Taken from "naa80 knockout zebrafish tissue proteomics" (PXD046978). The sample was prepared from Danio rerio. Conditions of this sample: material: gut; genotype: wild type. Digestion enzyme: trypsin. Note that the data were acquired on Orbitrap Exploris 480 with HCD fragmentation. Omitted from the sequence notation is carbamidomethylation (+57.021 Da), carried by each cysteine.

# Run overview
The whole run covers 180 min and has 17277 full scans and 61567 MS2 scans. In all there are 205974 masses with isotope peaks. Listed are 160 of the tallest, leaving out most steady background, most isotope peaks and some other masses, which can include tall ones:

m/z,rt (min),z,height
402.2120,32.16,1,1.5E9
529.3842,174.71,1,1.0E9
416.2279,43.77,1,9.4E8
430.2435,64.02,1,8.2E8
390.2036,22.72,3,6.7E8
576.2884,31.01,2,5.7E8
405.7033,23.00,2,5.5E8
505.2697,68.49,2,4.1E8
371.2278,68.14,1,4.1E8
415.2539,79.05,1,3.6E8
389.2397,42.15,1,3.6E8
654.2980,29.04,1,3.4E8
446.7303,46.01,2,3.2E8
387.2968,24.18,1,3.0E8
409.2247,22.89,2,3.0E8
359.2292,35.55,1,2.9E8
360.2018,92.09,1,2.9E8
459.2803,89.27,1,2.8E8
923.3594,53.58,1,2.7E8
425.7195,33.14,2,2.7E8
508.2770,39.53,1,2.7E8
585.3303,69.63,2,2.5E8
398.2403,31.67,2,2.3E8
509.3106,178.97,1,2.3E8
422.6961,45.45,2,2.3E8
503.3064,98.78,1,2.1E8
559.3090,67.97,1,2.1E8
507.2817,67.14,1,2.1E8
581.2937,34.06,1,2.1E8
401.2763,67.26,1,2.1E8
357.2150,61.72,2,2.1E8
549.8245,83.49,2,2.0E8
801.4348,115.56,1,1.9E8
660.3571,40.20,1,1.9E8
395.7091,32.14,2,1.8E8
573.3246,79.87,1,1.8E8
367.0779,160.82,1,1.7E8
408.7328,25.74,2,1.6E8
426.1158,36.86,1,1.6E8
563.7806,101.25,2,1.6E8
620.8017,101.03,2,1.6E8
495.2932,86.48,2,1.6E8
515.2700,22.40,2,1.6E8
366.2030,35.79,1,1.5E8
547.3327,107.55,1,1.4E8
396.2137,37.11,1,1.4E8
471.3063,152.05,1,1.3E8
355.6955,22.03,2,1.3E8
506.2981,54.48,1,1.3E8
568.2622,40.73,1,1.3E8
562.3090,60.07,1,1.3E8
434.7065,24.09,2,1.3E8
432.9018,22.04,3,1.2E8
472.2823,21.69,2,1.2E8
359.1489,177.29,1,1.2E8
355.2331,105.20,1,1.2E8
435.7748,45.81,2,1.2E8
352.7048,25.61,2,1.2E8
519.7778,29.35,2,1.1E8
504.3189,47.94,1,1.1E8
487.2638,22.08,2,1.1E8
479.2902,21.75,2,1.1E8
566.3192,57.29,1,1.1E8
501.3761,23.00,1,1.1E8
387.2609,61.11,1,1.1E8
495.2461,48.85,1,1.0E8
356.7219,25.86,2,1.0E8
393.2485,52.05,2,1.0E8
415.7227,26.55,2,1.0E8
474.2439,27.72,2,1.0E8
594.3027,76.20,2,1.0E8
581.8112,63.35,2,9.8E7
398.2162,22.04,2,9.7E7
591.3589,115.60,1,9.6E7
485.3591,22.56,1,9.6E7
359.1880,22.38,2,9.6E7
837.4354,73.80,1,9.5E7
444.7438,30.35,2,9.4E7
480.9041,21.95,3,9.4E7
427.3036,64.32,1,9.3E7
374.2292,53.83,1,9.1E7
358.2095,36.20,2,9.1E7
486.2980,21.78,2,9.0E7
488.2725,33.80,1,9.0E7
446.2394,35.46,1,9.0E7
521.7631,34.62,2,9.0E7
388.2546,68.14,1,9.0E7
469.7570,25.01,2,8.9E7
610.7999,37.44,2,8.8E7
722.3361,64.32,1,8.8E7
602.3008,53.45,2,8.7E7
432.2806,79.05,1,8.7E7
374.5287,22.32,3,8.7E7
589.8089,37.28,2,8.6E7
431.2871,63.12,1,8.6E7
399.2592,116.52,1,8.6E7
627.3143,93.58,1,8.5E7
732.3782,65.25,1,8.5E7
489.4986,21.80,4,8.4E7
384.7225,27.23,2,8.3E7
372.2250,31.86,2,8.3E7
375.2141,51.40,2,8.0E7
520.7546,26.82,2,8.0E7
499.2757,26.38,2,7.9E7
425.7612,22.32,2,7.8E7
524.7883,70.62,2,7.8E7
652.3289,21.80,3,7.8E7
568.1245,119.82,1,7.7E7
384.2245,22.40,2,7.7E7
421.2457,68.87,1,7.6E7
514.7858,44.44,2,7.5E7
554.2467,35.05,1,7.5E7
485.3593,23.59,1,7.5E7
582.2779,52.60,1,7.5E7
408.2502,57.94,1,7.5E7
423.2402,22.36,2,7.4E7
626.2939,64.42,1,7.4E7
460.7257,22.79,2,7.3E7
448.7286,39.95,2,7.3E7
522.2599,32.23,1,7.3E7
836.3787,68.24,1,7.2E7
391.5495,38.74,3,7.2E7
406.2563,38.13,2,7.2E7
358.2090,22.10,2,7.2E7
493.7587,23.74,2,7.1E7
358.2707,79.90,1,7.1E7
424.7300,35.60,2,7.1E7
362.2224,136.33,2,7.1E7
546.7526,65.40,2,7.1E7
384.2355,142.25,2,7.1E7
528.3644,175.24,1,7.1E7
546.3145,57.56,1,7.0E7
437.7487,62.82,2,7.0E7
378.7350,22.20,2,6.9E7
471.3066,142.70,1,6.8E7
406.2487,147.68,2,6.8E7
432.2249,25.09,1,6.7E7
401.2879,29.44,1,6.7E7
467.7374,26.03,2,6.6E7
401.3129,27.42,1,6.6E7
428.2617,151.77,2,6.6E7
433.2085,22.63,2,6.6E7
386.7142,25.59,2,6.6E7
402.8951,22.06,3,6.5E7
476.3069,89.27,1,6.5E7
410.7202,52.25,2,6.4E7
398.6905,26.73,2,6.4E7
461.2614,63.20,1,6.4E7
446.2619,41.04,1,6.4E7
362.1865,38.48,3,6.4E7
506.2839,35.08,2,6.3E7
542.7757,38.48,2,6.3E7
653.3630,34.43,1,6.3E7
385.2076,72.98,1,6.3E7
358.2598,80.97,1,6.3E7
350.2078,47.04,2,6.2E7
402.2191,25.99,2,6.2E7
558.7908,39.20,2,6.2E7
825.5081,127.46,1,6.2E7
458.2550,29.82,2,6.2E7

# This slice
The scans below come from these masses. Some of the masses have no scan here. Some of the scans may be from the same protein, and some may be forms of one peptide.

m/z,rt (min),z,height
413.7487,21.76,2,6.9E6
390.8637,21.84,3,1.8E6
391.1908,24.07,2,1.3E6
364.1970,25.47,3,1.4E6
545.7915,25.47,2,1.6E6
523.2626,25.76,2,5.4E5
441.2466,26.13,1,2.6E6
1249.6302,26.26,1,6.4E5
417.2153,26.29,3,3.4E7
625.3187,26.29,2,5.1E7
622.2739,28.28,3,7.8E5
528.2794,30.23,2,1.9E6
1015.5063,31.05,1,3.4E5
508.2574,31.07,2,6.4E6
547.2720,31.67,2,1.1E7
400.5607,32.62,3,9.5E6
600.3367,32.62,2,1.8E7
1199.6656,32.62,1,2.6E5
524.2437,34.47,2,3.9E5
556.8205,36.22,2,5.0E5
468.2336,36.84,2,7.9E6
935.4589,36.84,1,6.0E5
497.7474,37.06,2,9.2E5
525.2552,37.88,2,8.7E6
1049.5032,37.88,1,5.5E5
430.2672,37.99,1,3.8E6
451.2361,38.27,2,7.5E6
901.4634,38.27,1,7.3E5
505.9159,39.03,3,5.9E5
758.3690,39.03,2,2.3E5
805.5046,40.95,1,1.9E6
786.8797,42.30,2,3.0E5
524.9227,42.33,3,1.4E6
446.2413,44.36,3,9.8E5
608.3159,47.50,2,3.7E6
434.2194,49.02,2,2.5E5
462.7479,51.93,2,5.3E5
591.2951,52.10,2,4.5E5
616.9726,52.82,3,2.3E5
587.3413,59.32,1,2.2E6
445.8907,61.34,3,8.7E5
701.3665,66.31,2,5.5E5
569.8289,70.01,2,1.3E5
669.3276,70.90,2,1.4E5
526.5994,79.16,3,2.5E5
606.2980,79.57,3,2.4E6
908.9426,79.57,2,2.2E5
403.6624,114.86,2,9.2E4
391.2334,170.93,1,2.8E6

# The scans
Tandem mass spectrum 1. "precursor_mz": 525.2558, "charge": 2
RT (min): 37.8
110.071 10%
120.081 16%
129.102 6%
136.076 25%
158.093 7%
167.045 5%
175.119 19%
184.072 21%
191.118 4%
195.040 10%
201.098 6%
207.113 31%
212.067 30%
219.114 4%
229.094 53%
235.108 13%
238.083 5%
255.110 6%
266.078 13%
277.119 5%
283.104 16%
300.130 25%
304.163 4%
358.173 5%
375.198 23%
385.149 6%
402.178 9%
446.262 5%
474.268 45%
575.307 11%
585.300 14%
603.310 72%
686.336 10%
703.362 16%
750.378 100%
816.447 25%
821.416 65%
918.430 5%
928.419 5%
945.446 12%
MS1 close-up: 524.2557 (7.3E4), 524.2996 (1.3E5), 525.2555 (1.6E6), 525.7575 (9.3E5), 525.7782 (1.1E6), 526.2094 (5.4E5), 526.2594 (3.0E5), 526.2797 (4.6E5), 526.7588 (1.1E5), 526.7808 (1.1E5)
Assigned peaks: {"y1 +R": 175.119, "y2 +E": 304.163, "y3 +A": 375.198, "y4 +V": 474.268, "y5 +E": 603.310, "y6 +F": 750.378, "y7 +A": 821.416, "b2 +NN": 229.094, "b3 +A": 300.130, "y1-NH3": 158.093, "y3-NH3": 358.173, "y5-H2O": 585.300, "y8-NH3": 918.430, "b2-NH3": 212.067, "b3-NH3": 283.104, "a2": 201.098, "internal-AF-CO": 191.118, "internal-AF": 219.114, "internal-FE": 277.119, "imm. F": 120.081}
Peptide call: NNAFEVAER (almost certain)
Protein: Alpha-actinin-4 isoform X2 (actn4, A0A8M9QL95)

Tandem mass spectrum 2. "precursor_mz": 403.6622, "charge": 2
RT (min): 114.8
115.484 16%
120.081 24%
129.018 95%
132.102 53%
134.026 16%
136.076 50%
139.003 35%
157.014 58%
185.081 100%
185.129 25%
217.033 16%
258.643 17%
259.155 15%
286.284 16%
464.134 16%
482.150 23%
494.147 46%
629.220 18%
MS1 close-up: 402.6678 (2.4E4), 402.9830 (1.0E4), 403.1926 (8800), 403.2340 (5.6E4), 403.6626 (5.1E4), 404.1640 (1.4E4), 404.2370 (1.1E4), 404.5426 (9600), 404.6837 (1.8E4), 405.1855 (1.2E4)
Assigned peaks: none made
Peptide call: no reliable match

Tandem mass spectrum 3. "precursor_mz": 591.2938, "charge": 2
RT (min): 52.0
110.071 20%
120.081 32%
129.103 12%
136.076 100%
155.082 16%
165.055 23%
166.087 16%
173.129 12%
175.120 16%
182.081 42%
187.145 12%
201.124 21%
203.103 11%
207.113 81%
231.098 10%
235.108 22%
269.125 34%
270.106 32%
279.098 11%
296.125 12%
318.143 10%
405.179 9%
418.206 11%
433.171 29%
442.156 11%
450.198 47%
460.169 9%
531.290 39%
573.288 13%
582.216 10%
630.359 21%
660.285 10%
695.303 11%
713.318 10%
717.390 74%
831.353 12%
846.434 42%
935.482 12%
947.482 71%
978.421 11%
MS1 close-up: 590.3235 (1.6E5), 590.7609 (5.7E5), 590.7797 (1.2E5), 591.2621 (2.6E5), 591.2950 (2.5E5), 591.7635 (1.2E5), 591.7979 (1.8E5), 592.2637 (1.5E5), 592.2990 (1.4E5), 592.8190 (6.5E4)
Assigned peaks: {"y1 +R": 175.120, "y3 +NE": 418.206, "y4 +I": 531.290, "y5 +V": 630.359, "y6 +S": 717.390, "y7 +E": 846.434, "y8 +T": 947.482, "b2 +SF": 235.108, "b3-H2O": 318.143, "a2": 207.113, "internal-TE-CO": 203.103, "internal-TE": 231.098, "imm. F": 120.081}
Peptide call: SFTESVINER (almost certain)
Protein: Cytochrome P450 4V2 (cyp4v2a, A0JMQ6)

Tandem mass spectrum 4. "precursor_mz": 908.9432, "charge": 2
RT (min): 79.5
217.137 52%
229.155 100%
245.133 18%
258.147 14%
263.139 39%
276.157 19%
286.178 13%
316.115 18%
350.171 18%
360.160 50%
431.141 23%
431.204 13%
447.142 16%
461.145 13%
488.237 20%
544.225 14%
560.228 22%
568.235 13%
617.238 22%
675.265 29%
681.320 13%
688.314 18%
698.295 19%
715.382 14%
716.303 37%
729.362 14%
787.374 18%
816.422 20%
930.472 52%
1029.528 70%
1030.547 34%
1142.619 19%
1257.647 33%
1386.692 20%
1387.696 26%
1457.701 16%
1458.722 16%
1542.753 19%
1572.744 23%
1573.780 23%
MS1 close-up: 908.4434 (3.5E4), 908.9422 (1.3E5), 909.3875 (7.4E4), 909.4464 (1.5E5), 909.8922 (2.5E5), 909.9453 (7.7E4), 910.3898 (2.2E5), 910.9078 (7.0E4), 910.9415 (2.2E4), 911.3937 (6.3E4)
Assigned peaks: {"y2 +EK": 276.157, "y4 +PD": 488.237, "y6 +AR": 715.382, "y7 +T": 816.422, "y8 +N": 930.472, "y9 +V": 1029.528, "y10 +I": 1142.619, "y11 +D": 1257.647, "y12 +E": 1386.692, "y13 +A": 1457.701, "y13 2+": 729.362, "y14 +D": 1572.744, "b2 +ML": 245.133, "b3 +D": 360.160, "b4 +A": 431.204, "b5 +E": 560.228, "b6 +D": 675.265, "y2-H2O": 258.147, "a2": 217.137, "internal-DAE": 316.115, "internal-DAED": 431.141, "y12 isotope": 1387.696}
Peptide call: MLDAEDIVNTARPDEK (almost certain)
Protein: Alpha-actinin-4 isoform X2 (actn4, A0A8M9QL95)

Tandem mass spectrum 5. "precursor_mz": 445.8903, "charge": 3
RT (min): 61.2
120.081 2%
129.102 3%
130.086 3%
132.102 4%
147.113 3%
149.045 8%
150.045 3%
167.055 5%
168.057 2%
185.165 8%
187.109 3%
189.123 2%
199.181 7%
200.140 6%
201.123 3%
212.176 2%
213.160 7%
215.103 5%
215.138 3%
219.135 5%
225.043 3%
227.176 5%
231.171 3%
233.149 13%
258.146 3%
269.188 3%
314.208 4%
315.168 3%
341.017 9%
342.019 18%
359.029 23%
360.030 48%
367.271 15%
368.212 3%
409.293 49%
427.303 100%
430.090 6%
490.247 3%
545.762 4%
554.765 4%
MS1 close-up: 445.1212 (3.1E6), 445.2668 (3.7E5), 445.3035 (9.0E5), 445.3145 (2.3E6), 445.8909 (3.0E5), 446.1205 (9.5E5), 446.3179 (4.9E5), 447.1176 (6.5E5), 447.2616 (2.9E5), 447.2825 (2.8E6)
Assigned peaks: {"y1 +K": 147.113, "y6 2+": 368.212, "y8 2+ +ED": 490.247, "y9 2+ +E": 554.765, "y1-H2O": 129.102, "y1-NH3": 130.086, "y9-H2O 2+": 545.762, "a2": 200.140, "imm. F": 120.081}
Peptide call: NIEEDFRDGLK (more likely than not)
Protein: Alpha-actinin-4 isoform X2 (actn4, A0A8M9QL95), if the peptide is right

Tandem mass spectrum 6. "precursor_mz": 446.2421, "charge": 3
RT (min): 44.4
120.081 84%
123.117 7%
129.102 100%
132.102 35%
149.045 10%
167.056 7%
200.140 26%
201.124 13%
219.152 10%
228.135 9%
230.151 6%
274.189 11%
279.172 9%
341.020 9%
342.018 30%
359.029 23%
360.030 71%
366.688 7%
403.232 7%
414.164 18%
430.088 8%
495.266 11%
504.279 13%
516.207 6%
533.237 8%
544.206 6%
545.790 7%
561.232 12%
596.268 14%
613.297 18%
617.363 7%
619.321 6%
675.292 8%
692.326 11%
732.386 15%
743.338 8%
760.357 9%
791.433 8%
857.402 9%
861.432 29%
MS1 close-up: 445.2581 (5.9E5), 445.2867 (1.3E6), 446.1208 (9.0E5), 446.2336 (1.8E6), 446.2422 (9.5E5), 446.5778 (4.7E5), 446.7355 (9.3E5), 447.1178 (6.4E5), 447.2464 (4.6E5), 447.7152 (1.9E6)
Assigned peaks: {"y2 +VR": 274.189, "y3 +E": 403.232, "y4 +T": 504.279, "y5 +L": 617.363, "y6 +D": 732.386, "y7 +E": 861.432, "y8 2+ +K": 495.266, "y9 2+ +T": 545.790, "y10 2+ +F": 619.321, "a2": 219.152, "imm. F": 120.081}
Peptide call: VFTKEDLTEVR (almost certain)
Protein: Large ribosomal subunit protein uL10 (rplp0, Q9PV90)

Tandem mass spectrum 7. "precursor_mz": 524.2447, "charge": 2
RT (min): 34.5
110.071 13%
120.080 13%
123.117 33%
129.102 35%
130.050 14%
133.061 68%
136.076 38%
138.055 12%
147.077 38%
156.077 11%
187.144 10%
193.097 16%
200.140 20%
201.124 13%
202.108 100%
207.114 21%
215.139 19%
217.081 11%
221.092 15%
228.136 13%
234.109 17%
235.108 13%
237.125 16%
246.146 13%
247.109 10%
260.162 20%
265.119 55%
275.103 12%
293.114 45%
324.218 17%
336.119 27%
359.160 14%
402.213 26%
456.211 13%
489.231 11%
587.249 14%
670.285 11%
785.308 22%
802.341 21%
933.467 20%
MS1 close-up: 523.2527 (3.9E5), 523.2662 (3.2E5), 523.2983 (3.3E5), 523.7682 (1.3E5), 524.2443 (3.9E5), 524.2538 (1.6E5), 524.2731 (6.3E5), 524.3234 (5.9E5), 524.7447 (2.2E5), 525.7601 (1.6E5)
Assigned peaks: {"y1 +N": 133.061, "y2 +L": 246.146, "b3 +KDD": 359.160, "b4 +P": 456.211, "b5 +M": 587.249, "b7 +TN": 802.341, "y2-H2O": 228.136, "b6-H2O": 670.285, "b7-NH3": 785.308}
Peptide call: KDDPMTNLN (almost certain)
Protein: a variant or close relative of Alpha-actinin-4 isoform X2 (actn4, A0A8M9QL95)

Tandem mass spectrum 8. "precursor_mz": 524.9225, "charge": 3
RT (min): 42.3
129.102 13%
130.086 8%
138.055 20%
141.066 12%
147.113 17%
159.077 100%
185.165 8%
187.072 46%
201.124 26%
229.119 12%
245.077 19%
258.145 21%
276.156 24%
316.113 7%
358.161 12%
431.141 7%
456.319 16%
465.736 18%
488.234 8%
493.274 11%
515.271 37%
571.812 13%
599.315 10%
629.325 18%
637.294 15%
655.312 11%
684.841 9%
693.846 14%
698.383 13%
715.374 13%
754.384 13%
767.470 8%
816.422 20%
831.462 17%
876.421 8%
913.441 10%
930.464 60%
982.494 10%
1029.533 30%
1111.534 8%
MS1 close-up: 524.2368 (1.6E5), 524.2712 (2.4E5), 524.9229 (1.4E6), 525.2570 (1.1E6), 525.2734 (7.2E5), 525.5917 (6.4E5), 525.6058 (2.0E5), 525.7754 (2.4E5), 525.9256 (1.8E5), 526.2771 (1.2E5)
Against scan 4, the neutral mass is about 244.13 Da lighter. The peaks in common include that scan's y2, y4, y6, y7, y8 and y9. Shifted by that mass: scan 4's b4 to 187.072 (b2 here), b6 to 431.141 (b4 here).
Assigned peaks: {"y1 +K": 147.113, "y2 +E": 276.156, "y4 +PD": 488.234, "y6 +AR": 715.374, "y7 +T": 816.422, "y8 +N": 930.464, "y8 2+": 465.736, "y9 +V": 1029.533, "y9 2+": 515.271, "y10 2+ +I": 571.812, "y11 2+ +D": 629.325, "y12 2+ +E": 693.846, "b2 +DA": 187.072, "b3 +E": 316.113, "b4 +D": 431.141, "y1-H2O": 129.102, "y1-NH3": 130.086, "y2-H2O": 258.145, "y8-NH3": 913.441, "y12-H2O 2+": 684.841, "a2": 159.077, "internal-DI-CO": 201.124, "internal-DI": 229.119, "internal-ED": 245.077, "internal-EDI": 358.161}
Peptide call: DAEDIVNTARPDEK (almost certain)
Protein: Alpha-actinin-4 isoform X2 (actn4, A0A8M9QL95)

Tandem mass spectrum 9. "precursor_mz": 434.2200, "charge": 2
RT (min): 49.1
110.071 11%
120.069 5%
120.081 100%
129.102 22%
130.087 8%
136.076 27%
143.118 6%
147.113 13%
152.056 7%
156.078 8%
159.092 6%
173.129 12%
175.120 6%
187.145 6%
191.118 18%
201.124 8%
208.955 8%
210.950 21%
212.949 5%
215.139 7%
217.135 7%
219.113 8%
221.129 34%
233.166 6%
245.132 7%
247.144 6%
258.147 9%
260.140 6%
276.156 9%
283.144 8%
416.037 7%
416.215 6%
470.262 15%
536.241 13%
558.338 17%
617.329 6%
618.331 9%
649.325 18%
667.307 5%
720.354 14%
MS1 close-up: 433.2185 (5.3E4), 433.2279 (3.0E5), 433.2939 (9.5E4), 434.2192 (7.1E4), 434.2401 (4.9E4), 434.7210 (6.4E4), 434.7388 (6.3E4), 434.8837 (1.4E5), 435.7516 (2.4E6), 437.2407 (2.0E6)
Assigned peaks: {"y1 +K": 147.113, "y2 +E": 276.156, "y4 +ME": 536.241, "y5 +I": 649.325, "y6 +A": 720.354, "b2 +FA": 219.113, "y1-H2O": 129.102, "y1-NH3": 130.087, "y2-H2O": 258.147, "a2": 191.118, "internal-IM": 245.132, "imm. F": 120.081}
Peptide call: FAIMEEK (almost certain)
Protein: Cytochrome P450 4V2 (cyp4v2a, A0JMQ6)

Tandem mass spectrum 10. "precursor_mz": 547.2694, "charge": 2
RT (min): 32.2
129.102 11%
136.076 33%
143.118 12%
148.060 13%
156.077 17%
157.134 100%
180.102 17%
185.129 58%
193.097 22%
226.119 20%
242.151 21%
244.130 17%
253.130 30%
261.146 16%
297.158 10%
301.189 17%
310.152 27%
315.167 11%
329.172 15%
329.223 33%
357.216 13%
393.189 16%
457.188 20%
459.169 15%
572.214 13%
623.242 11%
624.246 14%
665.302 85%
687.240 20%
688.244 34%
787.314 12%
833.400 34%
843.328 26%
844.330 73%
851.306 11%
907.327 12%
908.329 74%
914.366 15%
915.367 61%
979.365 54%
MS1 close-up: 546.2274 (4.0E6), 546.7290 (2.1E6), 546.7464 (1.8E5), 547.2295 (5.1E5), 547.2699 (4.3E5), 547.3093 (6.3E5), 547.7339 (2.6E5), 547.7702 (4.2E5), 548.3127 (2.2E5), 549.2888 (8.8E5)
Assigned peaks: {"y1 +E": 148.060, "y2 +L": 261.146, "b6": 665.302, "b8 +PA": 833.400}
Peptide call: GHLENNPALE (about even)
Protein: Large ribosomal subunit protein uL10 (rplp0, Q9PV90), if the peptide is right

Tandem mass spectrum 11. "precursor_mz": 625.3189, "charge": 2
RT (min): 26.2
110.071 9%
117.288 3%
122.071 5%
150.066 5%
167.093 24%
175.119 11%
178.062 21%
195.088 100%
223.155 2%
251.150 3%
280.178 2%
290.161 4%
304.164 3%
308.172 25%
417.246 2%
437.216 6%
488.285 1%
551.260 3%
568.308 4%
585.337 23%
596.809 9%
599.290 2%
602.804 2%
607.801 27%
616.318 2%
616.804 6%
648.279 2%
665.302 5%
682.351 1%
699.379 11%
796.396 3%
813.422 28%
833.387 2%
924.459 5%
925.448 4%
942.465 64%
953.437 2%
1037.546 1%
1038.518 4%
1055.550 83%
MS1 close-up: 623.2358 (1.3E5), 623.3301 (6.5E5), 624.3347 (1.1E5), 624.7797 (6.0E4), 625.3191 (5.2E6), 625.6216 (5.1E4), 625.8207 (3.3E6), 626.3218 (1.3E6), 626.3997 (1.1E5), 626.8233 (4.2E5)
Assigned peaks: {"y1 +R": 175.119, "y2 +E": 304.164, "y3 +L": 417.246, "y4 +A": 488.285, "y5 +P": 585.337, "y6 +N": 699.379, "y7 +N": 813.422, "y8 +E": 942.465, "y9 +L": 1055.550, "y10 2+ +H": 596.809, "b2 +GH": 195.088, "b3 +L": 308.172, "b4 +E": 437.216, "b5 +N": 551.260, "b6 +N": 665.302, "b8 +PA": 833.387, "y5-NH3": 568.308, "y6-NH3": 682.351, "y7-NH3": 796.396, "y8-H2O": 924.459, "y8-NH3": 925.448, "y9-H2O": 1037.546, "y9-NH3": 1038.518, "b3-H2O": 290.161, "b6-NH3": 648.279, "a2": 167.093, "a3": 280.178, "prec-H2O 2+": 616.318, "prec-NH3 2+": 616.804, "internal-HL-CO": 223.155, "internal-HL": 251.150, "imm. H": 110.071}
Peptide call: GHLENNPALER (almost certain)
Protein: Large ribosomal subunit protein uL10 (rplp0, Q9PV90)

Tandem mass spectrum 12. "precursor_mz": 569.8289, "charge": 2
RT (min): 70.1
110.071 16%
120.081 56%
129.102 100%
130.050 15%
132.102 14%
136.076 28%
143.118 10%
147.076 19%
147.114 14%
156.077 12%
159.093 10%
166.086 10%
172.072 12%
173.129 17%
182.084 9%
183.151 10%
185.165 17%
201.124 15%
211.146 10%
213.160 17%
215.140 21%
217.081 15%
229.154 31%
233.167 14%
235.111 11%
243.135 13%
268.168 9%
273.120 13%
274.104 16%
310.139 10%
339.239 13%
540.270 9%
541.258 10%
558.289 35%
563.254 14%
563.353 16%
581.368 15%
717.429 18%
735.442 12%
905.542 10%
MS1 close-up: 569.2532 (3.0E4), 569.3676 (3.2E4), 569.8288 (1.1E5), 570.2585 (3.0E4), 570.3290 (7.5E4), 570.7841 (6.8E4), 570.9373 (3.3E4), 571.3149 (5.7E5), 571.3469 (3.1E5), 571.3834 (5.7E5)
Assigned peaks: {"y6": 558.289, "b2 +EL": 243.135, "b5 +KPI": 581.368, "b7 +PG": 735.442, "b9 +IG": 905.542, "y2-NH3": 217.081, "y3-H2O": 273.120, "y3-NH3": 274.104, "y6-NH3": 541.258, "b5-H2O": 563.353, "b7-H2O": 717.429, "a2": 215.140, "internal-IPG": 268.168, "internal-LKP": 339.239}
Peptide call: ELKPIPGIGNT (highly likely)
Protein: Cytochrome P450 4V2 (cyp4v2a, A0JMQ6)

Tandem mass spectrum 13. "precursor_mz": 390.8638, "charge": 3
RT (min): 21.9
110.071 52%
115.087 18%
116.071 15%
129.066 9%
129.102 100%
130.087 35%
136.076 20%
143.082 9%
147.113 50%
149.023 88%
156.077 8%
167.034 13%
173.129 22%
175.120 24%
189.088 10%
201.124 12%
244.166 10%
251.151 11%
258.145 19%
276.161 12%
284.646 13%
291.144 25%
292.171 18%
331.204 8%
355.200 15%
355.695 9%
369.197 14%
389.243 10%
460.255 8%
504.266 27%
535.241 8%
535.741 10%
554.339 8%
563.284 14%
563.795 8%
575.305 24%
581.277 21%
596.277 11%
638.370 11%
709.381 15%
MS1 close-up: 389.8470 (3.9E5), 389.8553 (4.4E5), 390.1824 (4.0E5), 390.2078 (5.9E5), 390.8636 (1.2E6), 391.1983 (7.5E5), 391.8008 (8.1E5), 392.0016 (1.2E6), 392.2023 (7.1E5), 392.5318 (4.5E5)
Assigned peaks: {"y1 +K": 147.113, "y2 +E": 276.161, "y3 +L": 389.243, "y4 +D": 504.266, "y5 +A": 575.305, "b6": 596.277, "y1-H2O": 129.102, "y1-NH3": 130.087, "y2-H2O": 258.145, "imm. H": 110.071}
Peptide call: KHDSGAADLEK (almost certain)
Protein: Huntingtin-interacting protein K (hypk, B1WB51)

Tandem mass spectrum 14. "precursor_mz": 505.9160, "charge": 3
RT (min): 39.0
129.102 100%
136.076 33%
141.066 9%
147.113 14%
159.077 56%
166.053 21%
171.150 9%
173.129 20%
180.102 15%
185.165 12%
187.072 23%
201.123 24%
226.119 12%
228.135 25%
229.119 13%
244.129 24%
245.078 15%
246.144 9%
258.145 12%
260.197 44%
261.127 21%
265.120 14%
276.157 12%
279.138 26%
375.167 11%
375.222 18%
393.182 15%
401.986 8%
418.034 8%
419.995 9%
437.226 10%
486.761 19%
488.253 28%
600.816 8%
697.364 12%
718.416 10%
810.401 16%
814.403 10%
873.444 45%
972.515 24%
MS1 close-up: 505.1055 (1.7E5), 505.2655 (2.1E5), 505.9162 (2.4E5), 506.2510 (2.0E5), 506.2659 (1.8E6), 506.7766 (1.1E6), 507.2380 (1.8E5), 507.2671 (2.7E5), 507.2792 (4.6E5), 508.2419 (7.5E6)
Assigned peaks: {"y1 +K": 147.113, "y2 +E": 276.157, "y8": 873.444, "y8 2+": 437.226, "y9 +V": 972.515, "y9 2+": 486.761, "y11 2+ +DI": 600.816, "b2 +DA": 187.072, "y1-H2O": 129.102, "y2-H2O": 258.145, "y6-H2O": 697.364, "a2": 159.077}
Peptide call: DAEDIVGTARPDEK (highly likely)
Protein: a variant or close relative of Alpha-actinin-4 isoform X2 (actn4, A0A8M9QL95)

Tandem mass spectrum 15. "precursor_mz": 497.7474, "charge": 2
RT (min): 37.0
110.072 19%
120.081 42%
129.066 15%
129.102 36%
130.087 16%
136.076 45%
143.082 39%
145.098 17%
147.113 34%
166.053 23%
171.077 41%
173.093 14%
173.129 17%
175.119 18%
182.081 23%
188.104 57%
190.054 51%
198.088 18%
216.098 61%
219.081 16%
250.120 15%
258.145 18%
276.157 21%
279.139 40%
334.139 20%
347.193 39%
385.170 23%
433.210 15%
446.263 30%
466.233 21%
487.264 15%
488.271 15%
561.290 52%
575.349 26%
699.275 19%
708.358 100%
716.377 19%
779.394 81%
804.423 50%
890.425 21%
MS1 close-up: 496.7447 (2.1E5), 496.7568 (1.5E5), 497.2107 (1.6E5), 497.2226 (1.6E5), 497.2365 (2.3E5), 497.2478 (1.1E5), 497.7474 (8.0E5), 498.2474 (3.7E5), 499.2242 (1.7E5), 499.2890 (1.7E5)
Assigned peaks: {"y1 +K": 147.113, "y2 +E": 276.157, "y3 +A": 347.193, "y4 +V": 446.263, "y5 +D": 561.290, "y6 +F": 708.358, "y7 +A": 779.394, "b2 +NT": 216.098, "y1-H2O": 129.102, "y1-NH3": 130.087, "y2-H2O": 258.145, "b2-H2O": 198.088, "a2": 188.104, "internal-TA-CO": 145.098, "internal-TA": 173.093, "internal-AFD": 334.139, "internal-AFDV": 433.210, "imm. F": 120.081}
Peptide call: NTAFDVAEK (almost certain)
Protein: a variant or close relative of Alpha-actinin-4 isoform X2 (actn4, A0A8M9QL95)

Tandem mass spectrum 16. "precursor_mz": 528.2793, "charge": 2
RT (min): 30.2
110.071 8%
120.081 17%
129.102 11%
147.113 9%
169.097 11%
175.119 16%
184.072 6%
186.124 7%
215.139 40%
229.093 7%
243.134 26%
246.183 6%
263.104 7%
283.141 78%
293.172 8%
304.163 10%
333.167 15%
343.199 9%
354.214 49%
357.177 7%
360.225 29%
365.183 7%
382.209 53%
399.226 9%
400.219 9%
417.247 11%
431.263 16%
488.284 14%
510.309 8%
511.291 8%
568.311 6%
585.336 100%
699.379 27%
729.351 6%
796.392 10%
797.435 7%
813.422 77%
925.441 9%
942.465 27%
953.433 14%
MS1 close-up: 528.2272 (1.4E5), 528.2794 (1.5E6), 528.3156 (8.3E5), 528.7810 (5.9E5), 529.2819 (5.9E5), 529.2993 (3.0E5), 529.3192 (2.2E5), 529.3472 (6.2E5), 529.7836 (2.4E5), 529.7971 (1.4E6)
Relative to scan 11, the neutral mass is about 194.08 Da lighter. The peaks in common include scan 11's y1, y2, y3, y4, y5, y6, y7 and y8. Moved by the same mass: that scan's b4 to 243.134 (b2 here), b5 to 357.177 (b3 here).
Assigned peaks: {"y1 +R": 175.119, "y2 +E": 304.163, "y3 +L": 417.247, "y4 +A": 488.284, "y5 +P": 585.336, "y5 2+": 293.172, "y6 +N": 699.379, "y7 +N": 813.422, "y8 +E": 942.465, "b2 +LE": 243.134, "b3 +N": 357.177, "y3-NH3": 400.219, "y5-NH3": 568.311, "y7-NH3": 796.392, "y8-NH3": 925.441, "a2": 215.139, "internal-PA": 169.097, "internal-NN": 229.093, "internal-NPA": 283.141}
Peptide call: LENNPALER (almost certain)
Protein: Large ribosomal subunit protein uL10 (rplp0, Q9PV90)

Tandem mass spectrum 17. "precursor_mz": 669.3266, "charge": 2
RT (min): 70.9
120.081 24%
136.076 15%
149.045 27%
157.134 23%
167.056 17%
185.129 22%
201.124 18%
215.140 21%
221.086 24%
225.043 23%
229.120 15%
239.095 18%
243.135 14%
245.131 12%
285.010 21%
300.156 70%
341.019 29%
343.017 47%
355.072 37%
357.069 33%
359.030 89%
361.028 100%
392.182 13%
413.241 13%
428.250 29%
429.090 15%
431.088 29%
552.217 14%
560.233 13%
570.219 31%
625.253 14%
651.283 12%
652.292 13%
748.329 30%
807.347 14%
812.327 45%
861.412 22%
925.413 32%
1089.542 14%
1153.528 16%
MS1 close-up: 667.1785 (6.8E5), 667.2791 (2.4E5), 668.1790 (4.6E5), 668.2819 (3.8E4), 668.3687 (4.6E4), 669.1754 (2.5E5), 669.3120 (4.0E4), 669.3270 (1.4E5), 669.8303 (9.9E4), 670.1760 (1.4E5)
Assigned peaks: {"y6": 652.292, "y7 +C": 812.327, "y8 +I": 925.413, "y10 +DI": 1153.528, "b2 +AL": 185.129, "b3 +D": 300.156, "b4 +I": 413.241, "y7-CH4SO": 748.329, "y8-CH4SO": 861.412, "a2": 157.134}
Peptide call: ALDIICETAM(ox)GK (highly likely)
Protein: Cytochrome P450 4V2 (cyp4v2a, A0JMQ6)

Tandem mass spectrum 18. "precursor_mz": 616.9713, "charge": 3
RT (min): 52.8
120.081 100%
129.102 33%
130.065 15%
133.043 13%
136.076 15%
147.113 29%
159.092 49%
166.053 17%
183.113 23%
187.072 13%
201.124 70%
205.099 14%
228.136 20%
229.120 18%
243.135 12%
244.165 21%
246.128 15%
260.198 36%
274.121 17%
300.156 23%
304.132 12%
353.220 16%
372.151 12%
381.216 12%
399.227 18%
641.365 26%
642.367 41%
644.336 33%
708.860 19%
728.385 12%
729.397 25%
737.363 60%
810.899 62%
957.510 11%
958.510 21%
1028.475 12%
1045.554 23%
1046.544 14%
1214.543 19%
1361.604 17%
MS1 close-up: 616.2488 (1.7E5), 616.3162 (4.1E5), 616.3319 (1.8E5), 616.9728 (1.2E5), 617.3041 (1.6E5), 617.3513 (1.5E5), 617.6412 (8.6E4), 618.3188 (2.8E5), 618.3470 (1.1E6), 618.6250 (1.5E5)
Assigned peaks: {"y1 +K": 147.113, "y2 +L": 260.198, "y11 2+": 644.336, "y12 2+ +E": 708.860, "y13 2+ +G": 737.363, "y14 2+ +F": 810.899, "b2 +EV": 229.120, "y1-H2O": 129.102, "a2": 201.124, "internal-GE": 187.072, "internal-FG": 205.099, "imm. F": 120.081}
Peptide call: EVFGESERPVNTEDLK (highly likely)
Protein: Cytochrome P450 4V2 (cyp4v2a, A0JMQ6)

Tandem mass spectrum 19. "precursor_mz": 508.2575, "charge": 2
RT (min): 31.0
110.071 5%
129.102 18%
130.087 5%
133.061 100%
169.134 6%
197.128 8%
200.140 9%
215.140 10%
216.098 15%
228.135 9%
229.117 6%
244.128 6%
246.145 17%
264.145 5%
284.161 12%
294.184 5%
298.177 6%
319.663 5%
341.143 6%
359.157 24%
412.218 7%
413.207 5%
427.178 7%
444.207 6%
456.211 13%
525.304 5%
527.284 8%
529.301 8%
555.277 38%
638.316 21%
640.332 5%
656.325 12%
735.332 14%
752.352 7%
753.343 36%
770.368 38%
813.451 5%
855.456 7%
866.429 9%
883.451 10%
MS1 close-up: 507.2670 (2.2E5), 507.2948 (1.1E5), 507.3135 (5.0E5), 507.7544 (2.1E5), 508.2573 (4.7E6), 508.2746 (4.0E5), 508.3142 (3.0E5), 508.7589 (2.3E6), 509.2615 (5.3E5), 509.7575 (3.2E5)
Assigned peaks: {"y1 +N": 133.061, "y2 +L": 246.145, "b2 +KD": 244.128, "b3 +D": 359.157, "b4 +P": 456.211, "b5 +V": 555.277, "b6 +T": 656.325, "b7 +N": 770.368, "b8 +L": 883.451, "y2-H2O": 228.135, "y2-NH3": 229.117, "y4-NH3": 444.207, "y6-NH3": 640.332, "b3-H2O": 341.143, "b6-H2O": 638.316, "b6-H2O 2+": 319.663, "b7-H2O": 752.352, "b7-NH3": 753.343, "b8-NH3": 866.429, "a5": 527.284, "a8": 855.456, "internal-PV-CO": 169.134, "internal-PV": 197.128, "internal-TN": 216.098, "internal-PVT": 298.177, "internal-PVTN": 412.218, "internal-PVTNL": 525.304}
Peptide call: KDDPVTNLN (almost certain)
Protein: Alpha-actinin-4 isoform X2 (actn4, A0A8M9QL95)

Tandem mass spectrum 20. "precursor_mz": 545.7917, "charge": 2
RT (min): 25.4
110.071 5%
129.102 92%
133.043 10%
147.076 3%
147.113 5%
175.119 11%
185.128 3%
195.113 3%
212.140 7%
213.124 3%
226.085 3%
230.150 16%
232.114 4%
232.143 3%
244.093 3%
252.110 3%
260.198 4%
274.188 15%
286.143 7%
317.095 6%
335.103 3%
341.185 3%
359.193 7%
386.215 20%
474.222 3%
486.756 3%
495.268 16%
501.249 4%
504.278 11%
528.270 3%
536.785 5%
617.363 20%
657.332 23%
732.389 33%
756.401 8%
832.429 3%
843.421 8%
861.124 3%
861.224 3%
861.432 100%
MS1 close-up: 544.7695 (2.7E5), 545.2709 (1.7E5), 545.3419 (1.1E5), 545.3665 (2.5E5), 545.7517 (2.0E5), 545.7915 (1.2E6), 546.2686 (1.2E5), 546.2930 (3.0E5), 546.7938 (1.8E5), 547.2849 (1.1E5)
Relative to scan 6, the neutral mass is about 246.14 Da lighter. The peaks in common include that scan's y2, y4, y5, y6, y7 and y8 2+.
Assigned peaks: {"y1 +R": 175.119, "y2 +V": 274.188, "y4 +TE": 504.278, "y5 +L": 617.363, "y6 +D": 732.389, "y7 +E": 861.432, "y8 2+ +K": 495.268, "b2 +TK": 230.150, "b3 +E": 359.193, "b4 +D": 474.222, "y7-H2O": 843.421, "y8-NH3 2+": 486.756, "b2-H2O": 212.140, "b2-NH3": 213.124, "b3-H2O": 341.185, "prec-H2O 2+": 536.785}
Peptide call: TKEDLTEVR (almost certain)
Protein: Large ribosomal subunit protein uL10 (rplp0, Q9PV90)

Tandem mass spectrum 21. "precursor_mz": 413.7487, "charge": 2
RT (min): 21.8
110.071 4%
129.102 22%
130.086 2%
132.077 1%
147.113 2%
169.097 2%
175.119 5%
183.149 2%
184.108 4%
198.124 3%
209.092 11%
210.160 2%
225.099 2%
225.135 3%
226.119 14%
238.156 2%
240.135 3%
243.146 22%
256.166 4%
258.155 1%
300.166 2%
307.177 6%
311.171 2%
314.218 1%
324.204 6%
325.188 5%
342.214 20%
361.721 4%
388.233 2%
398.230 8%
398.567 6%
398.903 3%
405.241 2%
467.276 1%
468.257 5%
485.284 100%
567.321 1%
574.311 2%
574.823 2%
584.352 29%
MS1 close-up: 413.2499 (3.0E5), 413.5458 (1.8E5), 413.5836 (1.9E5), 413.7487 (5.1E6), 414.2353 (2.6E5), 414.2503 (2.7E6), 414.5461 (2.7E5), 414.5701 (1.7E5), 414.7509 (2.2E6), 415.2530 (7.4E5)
Assigned peaks: {"y1 +R": 175.119, "y4 +AAA": 388.233, "y5 +P": 485.284, "y6 +V": 584.352, "b2 +NK": 243.146, "b3 +V": 342.214, "y3-NH3": 300.166, "y5-NH3": 468.257, "y6-NH3": 567.321, "b2-H2O": 225.135, "b2-NH3": 226.119, "b3-H2O": 324.204, "b3-NH3": 325.188, "a3": 314.218, "internal-PA": 169.097, "internal-PAA": 240.135, "internal-PAAA": 311.171}
Peptide call: NKVPAAAR (almost certain)
Protein: Large ribosomal subunit protein uL10 (rplp0, Q9PV90)

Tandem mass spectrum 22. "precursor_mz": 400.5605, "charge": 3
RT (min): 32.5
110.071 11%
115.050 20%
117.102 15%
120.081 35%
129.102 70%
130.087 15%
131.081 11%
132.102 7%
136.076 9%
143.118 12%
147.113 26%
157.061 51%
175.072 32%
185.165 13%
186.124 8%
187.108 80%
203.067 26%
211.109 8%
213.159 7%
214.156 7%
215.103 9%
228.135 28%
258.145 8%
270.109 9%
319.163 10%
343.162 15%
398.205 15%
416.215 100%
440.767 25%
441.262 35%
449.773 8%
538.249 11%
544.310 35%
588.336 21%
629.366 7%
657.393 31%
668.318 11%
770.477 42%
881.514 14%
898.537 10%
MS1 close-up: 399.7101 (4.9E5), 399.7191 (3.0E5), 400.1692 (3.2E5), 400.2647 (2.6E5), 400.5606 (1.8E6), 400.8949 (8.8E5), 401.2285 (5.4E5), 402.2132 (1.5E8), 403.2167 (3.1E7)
Assigned peaks: {"y1 +K": 147.113, "y3 +GD": 319.163, "y4 +P": 416.215, "y5 +K": 544.310, "y6 +I": 657.393, "y7 +L": 770.477, "y8 +Q": 898.537, "y8 2+": 449.773, "b2 +SD": 203.067, "b8": 881.514, "b8 2+": 441.262, "y1-H2O": 129.102, "y1-NH3": 130.087, "y4-H2O": 398.205, "y8-H2O 2+": 440.767, "a2": 175.072, "internal-DV-CO": 187.108, "internal-DV": 215.103, "internal-VQ": 228.135, "internal-PGD": 270.109, "internal-DVQ": 343.162}
Peptide call: SDVQLIKPGDK (almost certain)
Protein: Large ribosomal subunit protein uL10 (rplp0, Q9PV90)

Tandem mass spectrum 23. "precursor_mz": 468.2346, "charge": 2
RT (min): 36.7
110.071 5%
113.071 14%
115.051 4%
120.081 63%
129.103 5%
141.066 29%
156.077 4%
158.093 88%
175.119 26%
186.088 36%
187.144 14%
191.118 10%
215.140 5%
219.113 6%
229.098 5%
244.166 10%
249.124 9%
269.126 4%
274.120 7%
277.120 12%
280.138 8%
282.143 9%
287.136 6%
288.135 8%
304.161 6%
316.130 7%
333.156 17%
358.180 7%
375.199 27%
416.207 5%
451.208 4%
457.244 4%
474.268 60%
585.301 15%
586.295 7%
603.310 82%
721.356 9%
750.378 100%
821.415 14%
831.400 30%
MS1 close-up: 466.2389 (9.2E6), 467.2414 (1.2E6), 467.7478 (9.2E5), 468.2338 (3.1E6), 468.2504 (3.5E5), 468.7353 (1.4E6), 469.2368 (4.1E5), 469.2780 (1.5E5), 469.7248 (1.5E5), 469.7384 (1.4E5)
Against scan 1, the neutral mass is about 114.04 Da lighter. Recurring here: scan 1's y1, y2, y3, y4, y5, y6 and y7. Shifted by that mass: that scan's b3 to 186.088 (b2 here).
Assigned peaks: {"y1 +R": 175.119, "y2 +E": 304.161, "y3 +A": 375.199, "y4 +V": 474.268, "y5 +E": 603.310, "y6 +F": 750.378, "y7 +A": 821.415, "b2 +NA": 186.088, "b3 +F": 333.156, "y2-NH3": 287.136, "y4-NH3": 457.244, "y5-H2O": 585.301, "b3-NH3": 316.130, "a2": 158.093, "internal-AF-CO": 191.118, "internal-AF": 219.113, "internal-FE-CO": 249.124, "internal-FE": 277.120, "imm. F": 120.081}
Peptide call: NAFEVAER (almost certain)
Protein: Alpha-actinin-4 isoform X2 (actn4, A0A8M9QL95)

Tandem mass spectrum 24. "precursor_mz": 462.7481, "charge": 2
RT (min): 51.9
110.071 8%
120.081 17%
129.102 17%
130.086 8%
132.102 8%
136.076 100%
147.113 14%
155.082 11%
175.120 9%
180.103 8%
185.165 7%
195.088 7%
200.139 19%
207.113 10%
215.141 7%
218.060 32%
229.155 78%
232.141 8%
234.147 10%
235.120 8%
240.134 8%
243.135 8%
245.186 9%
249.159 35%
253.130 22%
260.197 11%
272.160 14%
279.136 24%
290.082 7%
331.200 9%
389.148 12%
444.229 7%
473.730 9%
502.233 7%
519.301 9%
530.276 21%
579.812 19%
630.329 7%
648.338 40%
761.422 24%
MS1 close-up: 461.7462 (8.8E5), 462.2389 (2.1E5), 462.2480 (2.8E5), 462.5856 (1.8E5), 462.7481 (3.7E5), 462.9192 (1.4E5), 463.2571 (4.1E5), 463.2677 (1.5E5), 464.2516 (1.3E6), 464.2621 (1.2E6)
Assigned peaks: {"y1 +K": 147.113, "y2 +I": 260.197, "y4 +CV": 519.301, "y5 +E": 648.338, "y6 +L": 761.422, "y1-H2O": 129.102, "y1-NH3": 130.086, "y5-H2O": 630.329, "a2": 249.159, "internal-ECV": 389.148, "internal-LECV": 502.233, "imm. Y": 136.076}
Peptide call: YLECVIK (almost certain)
Protein: Cytochrome P450 4V2 (cyp4v2a, A0JMQ6)

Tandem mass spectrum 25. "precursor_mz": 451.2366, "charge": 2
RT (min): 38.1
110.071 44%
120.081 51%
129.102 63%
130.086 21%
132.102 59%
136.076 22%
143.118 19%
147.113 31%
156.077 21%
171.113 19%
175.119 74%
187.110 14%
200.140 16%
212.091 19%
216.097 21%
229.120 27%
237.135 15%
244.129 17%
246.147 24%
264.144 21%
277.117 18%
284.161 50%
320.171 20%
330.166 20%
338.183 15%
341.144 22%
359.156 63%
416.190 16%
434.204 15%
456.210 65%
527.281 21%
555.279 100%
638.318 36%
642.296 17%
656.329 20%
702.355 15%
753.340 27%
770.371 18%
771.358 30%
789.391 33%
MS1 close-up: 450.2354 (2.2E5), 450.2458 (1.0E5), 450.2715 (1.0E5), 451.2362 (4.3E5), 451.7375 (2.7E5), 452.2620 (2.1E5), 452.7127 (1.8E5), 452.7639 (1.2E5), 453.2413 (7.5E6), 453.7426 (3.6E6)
Relative to scan 19, the neutral mass is about 114.04 Da lighter. Shared peaks include scan 19's b2, b3, b4, b5, b6 and b7. Moved by the same mass: scan 19's y2 to 132.102 (y1 here).
Assigned peaks: {"y1 +L": 132.102, "y2 +N": 246.147, "b2 +KD": 244.129, "b3 +D": 359.156, "b4 +P": 456.210, "b5 +V": 555.279, "b6 +T": 656.329, "b7 +N": 770.371, "y2-NH3": 229.120, "y3-NH3": 330.166, "b3-H2O": 341.144, "b6-H2O": 638.318, "b7-NH3": 753.340, "a5": 527.281, "internal-TN": 216.097}
Peptide call: KDDPVTNL (almost certain)
Protein: Alpha-actinin-4 isoform X2 (actn4, A0A8M9QL95)

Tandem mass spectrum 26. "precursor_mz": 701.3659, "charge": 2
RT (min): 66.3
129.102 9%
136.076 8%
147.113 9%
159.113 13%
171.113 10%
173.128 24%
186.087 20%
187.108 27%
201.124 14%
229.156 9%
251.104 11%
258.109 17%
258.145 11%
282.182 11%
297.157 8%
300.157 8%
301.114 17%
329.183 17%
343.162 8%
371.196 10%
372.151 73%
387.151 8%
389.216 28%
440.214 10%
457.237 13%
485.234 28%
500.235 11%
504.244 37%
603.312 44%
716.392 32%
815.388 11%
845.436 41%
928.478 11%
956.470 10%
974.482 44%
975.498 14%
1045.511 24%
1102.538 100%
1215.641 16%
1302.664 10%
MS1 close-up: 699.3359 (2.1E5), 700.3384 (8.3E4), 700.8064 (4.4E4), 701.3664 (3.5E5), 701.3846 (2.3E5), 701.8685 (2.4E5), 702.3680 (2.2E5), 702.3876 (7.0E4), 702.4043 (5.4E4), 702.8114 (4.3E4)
Assigned peaks: {"y1 +K": 147.113, "y4 +GNA": 389.216, "y5 +D": 504.244, "y6 +V": 603.312, "y7 +I": 716.392, "y8 +E": 845.436, "y9 +E": 974.482, "y10 +A": 1045.511, "y11 +G": 1102.538, "y12 +I": 1215.641, "y13 +S": 1302.664, "b2 +VS": 187.108, "y1-H2O": 129.102, "y2-NH3": 201.124, "y9-H2O": 956.470, "b3-H2O": 282.182, "a2": 159.113, "internal-IG": 171.113, "internal-NA": 186.087, "internal-GAE": 258.109, "internal-SIG": 258.145, "internal-SIGA": 329.183, "internal-IGAE": 371.196, "internal-GAEE": 387.151}
Peptide call: VSIGAEEIVDGNAK (almost certain)
Protein: Alpha-actinin-4 isoform X2 (actn4, A0A8M9QL95)

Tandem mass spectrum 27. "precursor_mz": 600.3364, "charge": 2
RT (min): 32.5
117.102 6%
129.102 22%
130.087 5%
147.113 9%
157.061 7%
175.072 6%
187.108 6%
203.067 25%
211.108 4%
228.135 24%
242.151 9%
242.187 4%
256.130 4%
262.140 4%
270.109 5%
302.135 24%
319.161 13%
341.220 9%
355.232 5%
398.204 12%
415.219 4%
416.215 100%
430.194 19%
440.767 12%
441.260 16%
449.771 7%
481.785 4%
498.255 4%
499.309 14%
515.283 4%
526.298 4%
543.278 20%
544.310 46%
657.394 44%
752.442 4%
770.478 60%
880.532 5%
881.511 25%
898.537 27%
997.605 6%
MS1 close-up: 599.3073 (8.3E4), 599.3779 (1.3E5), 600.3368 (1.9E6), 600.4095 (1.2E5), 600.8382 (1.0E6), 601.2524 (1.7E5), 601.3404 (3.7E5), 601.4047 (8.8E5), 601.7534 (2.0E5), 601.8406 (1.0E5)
Same neutral mass as scan 22, at another charge and at about the same time. The peaks in common include that scan's y1, y3, y4, y5, y6, y7, y8 and y8 2+.
Assigned peaks: {"y1 +K": 147.113, "y2 +D": 262.140, "y3 +G": 319.161, "y4 +P": 416.215, "y5 +K": 544.310, "y6 +I": 657.394, "y7 +L": 770.478, "y8 +Q": 898.537, "y8 2+": 449.771, "y9 +V": 997.605, "y9 2+": 499.309, "b2 +SD": 203.067, "b3 +V": 302.135, "b4 +Q": 430.194, "b5 +L": 543.278, "b8 +IKP": 881.511, "b8 2+": 441.260, "y1-H2O": 129.102, "y1-NH3": 130.087, "y4-H2O": 398.204, "y5-H2O": 526.298, "y8-H2O": 880.532, "y8-H2O 2+": 440.767, "a2": 175.072, "a5": 515.283, "internal-VQ": 228.135, "internal-QL": 242.151, "internal-IK": 242.187, "internal-PGD": 270.109, "internal-VQL": 341.220, "internal-QLI": 355.232}
Peptide call: SDVQLIKPGDK (almost certain)
Protein: Large ribosomal subunit protein uL10 (rplp0, Q9PV90)

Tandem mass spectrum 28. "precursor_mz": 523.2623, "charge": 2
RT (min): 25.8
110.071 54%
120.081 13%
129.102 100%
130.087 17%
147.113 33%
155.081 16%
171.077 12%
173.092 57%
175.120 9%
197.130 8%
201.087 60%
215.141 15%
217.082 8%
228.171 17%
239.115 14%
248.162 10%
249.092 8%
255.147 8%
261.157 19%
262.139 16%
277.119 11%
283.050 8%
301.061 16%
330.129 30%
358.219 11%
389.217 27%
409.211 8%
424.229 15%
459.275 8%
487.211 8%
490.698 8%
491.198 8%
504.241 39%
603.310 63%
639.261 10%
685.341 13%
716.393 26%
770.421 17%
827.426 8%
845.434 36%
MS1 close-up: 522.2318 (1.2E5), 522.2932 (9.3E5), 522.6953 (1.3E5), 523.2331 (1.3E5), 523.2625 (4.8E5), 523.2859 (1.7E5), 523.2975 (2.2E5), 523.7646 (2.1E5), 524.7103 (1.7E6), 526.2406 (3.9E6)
Relative to scan 26, this peptide measures about 356.21 Da lighter. The peaks in common include that scan's y1, y4, y5, y6, y7 and y8.
Assigned peaks: {"y1 +K": 147.113, "y4 +GNA": 389.217, "y5 +D": 504.241, "y6 +V": 603.310, "y7 +I": 716.393, "y8 +E": 845.434, "b2 +AE": 201.087, "b3 +E": 330.129, "y1-H2O": 129.102, "y1-NH3": 130.087, "y5-NH3": 487.211, "y8-H2O": 827.426, "a2": 173.092}
Peptide call: AEEIVDGNAK (almost certain)
Protein: Alpha-actinin-4 isoform X2 (actn4, A0A8M9QL95)

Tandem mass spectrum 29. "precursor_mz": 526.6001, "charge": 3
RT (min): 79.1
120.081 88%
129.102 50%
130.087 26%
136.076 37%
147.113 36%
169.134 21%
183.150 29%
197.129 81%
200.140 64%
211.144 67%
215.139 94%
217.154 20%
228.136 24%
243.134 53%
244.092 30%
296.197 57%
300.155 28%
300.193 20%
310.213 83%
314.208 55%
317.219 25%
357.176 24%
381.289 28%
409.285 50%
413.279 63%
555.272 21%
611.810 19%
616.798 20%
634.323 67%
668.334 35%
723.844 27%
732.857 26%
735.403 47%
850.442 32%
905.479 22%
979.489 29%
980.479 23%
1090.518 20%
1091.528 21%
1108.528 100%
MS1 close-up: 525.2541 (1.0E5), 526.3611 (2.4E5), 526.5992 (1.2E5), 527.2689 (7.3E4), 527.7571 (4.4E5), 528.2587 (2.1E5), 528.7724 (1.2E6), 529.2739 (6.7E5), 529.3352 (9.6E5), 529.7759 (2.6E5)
Assigned peaks: {"y1 +K": 147.113, "y3 +GL": 317.219, "y6 +FRD": 735.403, "y7 +D": 850.442, "y8 +E": 979.489, "y9 +E": 1108.528, "y11 2+ +NI": 668.334, "y12 2+ +E": 732.857, "b2 +IE": 243.134, "b3 +N": 357.176, "y1-H2O": 129.102, "y1-NH3": 130.087, "y3-NH3": 300.193, "y9-H2O": 1090.518, "y12-H2O 2+": 723.844, "a2": 215.139, "internal-NI-CO": 200.140, "internal-NI": 228.136, "internal-EN": 244.092, "imm. F": 120.081, "y9-H2O isotope": 1091.528}
Peptide call: IENIEEDFRDGLK (almost certain)
Protein: Alpha-actinin-4 isoform X2 (actn4, A0A8M9QL95)

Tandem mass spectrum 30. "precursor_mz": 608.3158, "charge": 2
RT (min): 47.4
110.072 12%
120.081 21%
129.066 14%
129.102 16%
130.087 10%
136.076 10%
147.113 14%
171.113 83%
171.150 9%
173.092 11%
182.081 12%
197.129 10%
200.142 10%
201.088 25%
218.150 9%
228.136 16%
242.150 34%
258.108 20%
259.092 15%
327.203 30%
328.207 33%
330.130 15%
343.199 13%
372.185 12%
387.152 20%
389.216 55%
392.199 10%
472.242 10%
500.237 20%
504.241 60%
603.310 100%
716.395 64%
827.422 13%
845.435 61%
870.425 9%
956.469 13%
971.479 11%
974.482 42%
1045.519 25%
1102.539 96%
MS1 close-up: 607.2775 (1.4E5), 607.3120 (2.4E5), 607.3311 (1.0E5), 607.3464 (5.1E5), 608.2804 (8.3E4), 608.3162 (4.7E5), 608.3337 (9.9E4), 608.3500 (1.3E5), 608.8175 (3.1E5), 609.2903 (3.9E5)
Relative to scan 28, this peptide measures about 170.11 Da heavier. The peaks in common include that scan's y1, y4, y5, y6, y7 and y8. Shifted by that mass: that scan's b3 to 500.237 (b5 here).
Assigned peaks: {"y1 +K": 147.113, "y2 +A": 218.150, "y4 +GN": 389.216, "y5 +D": 504.241, "y6 +V": 603.310, "y7 +I": 716.395, "y8 +E": 845.435, "y9 +E": 974.482, "y10 +A": 1045.519, "y11 +G": 1102.539, "b2 +IG": 171.113, "b3 +A": 242.150, "b5 +EE": 500.237, "b8 +IVD": 827.422, "y1-H2O": 129.102, "y1-NH3": 130.087, "y2-H2O": 200.142, "y4-NH3": 372.185, "y9-H2O": 956.469, "a5": 472.242, "internal-GA": 129.066, "internal-AE-CO": 173.092, "internal-AE": 201.088, "internal-GAE": 258.108, "internal-EE": 259.092, "internal-AEE": 330.130, "internal-GAEE": 387.152}
Peptide call: IGAEEIVDGNAK (almost certain)
Protein: Alpha-actinin-4 isoform X2 (actn4, A0A8M9QL95)

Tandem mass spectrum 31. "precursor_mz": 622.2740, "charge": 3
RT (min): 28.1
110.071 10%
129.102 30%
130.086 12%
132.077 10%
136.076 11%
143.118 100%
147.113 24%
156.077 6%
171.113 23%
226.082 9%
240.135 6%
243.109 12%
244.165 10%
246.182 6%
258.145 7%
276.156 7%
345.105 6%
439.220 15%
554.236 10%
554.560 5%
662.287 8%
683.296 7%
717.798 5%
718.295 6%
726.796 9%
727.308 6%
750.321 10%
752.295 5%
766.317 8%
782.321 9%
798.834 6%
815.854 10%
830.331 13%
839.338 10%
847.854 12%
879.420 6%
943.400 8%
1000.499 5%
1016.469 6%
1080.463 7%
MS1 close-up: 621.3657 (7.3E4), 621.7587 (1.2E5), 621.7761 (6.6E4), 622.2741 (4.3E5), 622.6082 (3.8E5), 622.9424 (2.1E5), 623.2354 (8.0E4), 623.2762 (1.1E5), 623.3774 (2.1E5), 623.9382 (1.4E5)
Assigned peaks: {"y1 +K": 147.113, "y2 +E": 276.156, "y3 +Y": 439.220, "y4 +D": 554.236, "y5 +E": 683.296, "y6 +M(ox)": 830.331, "y7 +L": 943.400, "y8 +H": 1080.463, "y10 2+ +NE": 662.287, "y11 2+ +E": 726.796, "y13 2+ +NQ": 847.854, "b2 +AV": 171.113, "y1-H2O": 129.102, "y1-NH3": 130.086, "y2-H2O": 258.145, "y8-CH4SO": 1016.469, "y11-H2O 2+": 717.798, "y11-NH3 2+": 718.295, "y12-NH3 2+": 782.321, "y13-CH4SO 2+": 815.854, "y13-NH3 2+": 839.338, "a2": 143.118, "internal-NQ": 243.109, "imm. H": 110.071, "imm. Y": 136.076}
Peptide call: AVNQENEHLM(ox)EDYEK (almost certain)
Protein: Alpha-actinin-4 isoform X2 (actn4, A0A8M9QL95)

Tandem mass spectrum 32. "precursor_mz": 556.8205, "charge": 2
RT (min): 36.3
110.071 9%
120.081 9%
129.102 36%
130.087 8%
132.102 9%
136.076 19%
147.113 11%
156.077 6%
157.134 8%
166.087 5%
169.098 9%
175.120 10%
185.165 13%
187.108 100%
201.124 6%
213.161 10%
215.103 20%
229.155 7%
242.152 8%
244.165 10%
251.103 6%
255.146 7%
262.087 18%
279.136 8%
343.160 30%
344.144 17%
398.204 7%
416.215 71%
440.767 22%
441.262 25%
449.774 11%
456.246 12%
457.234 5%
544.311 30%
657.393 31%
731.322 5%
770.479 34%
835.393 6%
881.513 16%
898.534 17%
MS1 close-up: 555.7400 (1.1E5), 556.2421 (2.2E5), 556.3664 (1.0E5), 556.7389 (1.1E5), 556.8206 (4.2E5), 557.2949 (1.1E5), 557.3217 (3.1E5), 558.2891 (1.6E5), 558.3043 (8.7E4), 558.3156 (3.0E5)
Compared with scan 27, the neutral mass is about 87.03 Da lighter. The peaks in common include that scan's y1, y4, y5, y6, y7, y8 and y8 2+. Shifted by that mass: scan 27's b3 to 215.103 (b2 here), b4 to 343.160 (b3 here), b5 to 456.246 (b4 here).
Assigned peaks: {"y1 +K": 147.113, "y4 +PGD": 416.215, "y5 +K": 544.311, "y6 +I": 657.393, "y7 +L": 770.479, "y8 +Q": 898.534, "y8 2+": 449.774, "b2 +DV": 215.103, "b3 +Q": 343.160, "b4 +L": 456.246, "y1-H2O": 129.102, "y1-NH3": 130.087, "y4-H2O": 398.204, "y8-NH3": 881.513, "y8-H2O 2+": 440.767, "y8-NH3 2+": 441.262, "a2": 187.108, "internal-QL": 242.152}
Peptide call: DVQLIKPGDK (almost certain)
Protein: Large ribosomal subunit protein uL10 (rplp0, Q9PV90)

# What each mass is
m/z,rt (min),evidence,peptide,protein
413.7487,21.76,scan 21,NKVPAAAR,rplp0
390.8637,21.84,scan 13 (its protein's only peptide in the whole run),KHDSGAADLEK,hypk (rests on one peptide)
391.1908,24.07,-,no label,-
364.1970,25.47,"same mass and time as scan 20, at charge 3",TKEDLTEVR,rplp0
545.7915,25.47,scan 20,TKEDLTEVR,rplp0
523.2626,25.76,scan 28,AEEIVDGNAK,actn4
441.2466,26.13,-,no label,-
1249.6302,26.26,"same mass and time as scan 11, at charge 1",GHLENNPALER,rplp0
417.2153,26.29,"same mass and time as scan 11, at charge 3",GHLENNPALER,rplp0
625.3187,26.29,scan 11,GHLENNPALER,rplp0
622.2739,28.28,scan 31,AVNQENEHLM(ox)EDYEK,actn4
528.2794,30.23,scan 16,LENNPALER,rplp0
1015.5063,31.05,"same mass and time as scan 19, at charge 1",KDDPVTNLN,actn4
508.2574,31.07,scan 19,KDDPVTNLN,actn4
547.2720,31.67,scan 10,GHLENNPALE (only a guess),"rplp0, if the peptide is right"
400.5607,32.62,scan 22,SDVQLIKPGDK,rplp0
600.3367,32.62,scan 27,SDVQLIKPGDK,rplp0
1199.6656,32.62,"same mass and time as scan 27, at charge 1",SDVQLIKPGDK,rplp0
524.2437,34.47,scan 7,KDDPMTNLN,a variant or close relative of actn4
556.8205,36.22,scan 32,DVQLIKPGDK,rplp0
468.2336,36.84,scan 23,NAFEVAER,actn4
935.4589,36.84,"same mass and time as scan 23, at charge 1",NAFEVAER,actn4
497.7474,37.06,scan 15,NTAFDVAEK,a variant or close relative of actn4
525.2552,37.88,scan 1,NNAFEVAER,actn4
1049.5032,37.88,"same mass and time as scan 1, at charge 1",NNAFEVAER,actn4
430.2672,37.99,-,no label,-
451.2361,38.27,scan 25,KDDPVTNL,actn4
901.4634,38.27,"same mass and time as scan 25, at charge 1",KDDPVTNL,actn4
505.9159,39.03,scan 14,DAEDIVGTARPDEK,a variant or close relative of actn4
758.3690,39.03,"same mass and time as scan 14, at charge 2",DAEDIVGTARPDEK,a variant or close relative of actn4
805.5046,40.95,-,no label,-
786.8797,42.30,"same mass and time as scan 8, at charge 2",DAEDIVNTARPDEK,actn4
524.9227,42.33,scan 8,DAEDIVNTARPDEK,actn4
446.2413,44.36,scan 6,VFTKEDLTEVR,rplp0
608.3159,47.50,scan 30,IGAEEIVDGNAK,actn4
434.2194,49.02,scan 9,FAIMEEK,cyp4v2a
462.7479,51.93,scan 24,YLECVIK,cyp4v2a
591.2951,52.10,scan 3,SFTESVINER,cyp4v2a
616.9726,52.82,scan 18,EVFGESERPVNTEDLK,cyp4v2a
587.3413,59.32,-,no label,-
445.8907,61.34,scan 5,NIEEDFRDGLK (uncertain),"actn4, if the peptide is right"
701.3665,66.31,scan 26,VSIGAEEIVDGNAK,actn4
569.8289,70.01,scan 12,ELKPIPGIGNT,cyp4v2a
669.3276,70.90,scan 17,ALDIICETAM(ox)GK,cyp4v2a
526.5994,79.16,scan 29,IENIEEDFRDGLK,actn4
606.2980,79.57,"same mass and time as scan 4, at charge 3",MLDAEDIVNTARPDEK,actn4
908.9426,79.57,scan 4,MLDAEDIVNTARPDEK,actn4
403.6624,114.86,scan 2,no label,-
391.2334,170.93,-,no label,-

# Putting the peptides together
- Scans 1, 4, 7, 8, 14, 15, 19, 23, 25, 26, 28, 29, 30 and 31: 14 peptides of Alpha-actinin-4 isoform X2 (actn4, A0A8M9QL95) or of its close relatives. Scan 5 may belong here too.
- Scans 3, 9, 12, 17, 18 and 24: 6 peptides of Cytochrome P450 4V2 (cyp4v2a, A0JMQ6). These scans cover residues 39-49, 188-199, 255-264, 349-364, 368-374 and 460-466 of its 513 residues.
- Scans 6, 11, 16, 20, 21, 22, 27 and 32: 7 peptides of Large ribosomal subunit protein uL10 (rplp0, Q9PV90). These scans cover residues 67-77, 89-99, 105-112 and 156-166 of its 319 residues. Scan 10 may belong here too.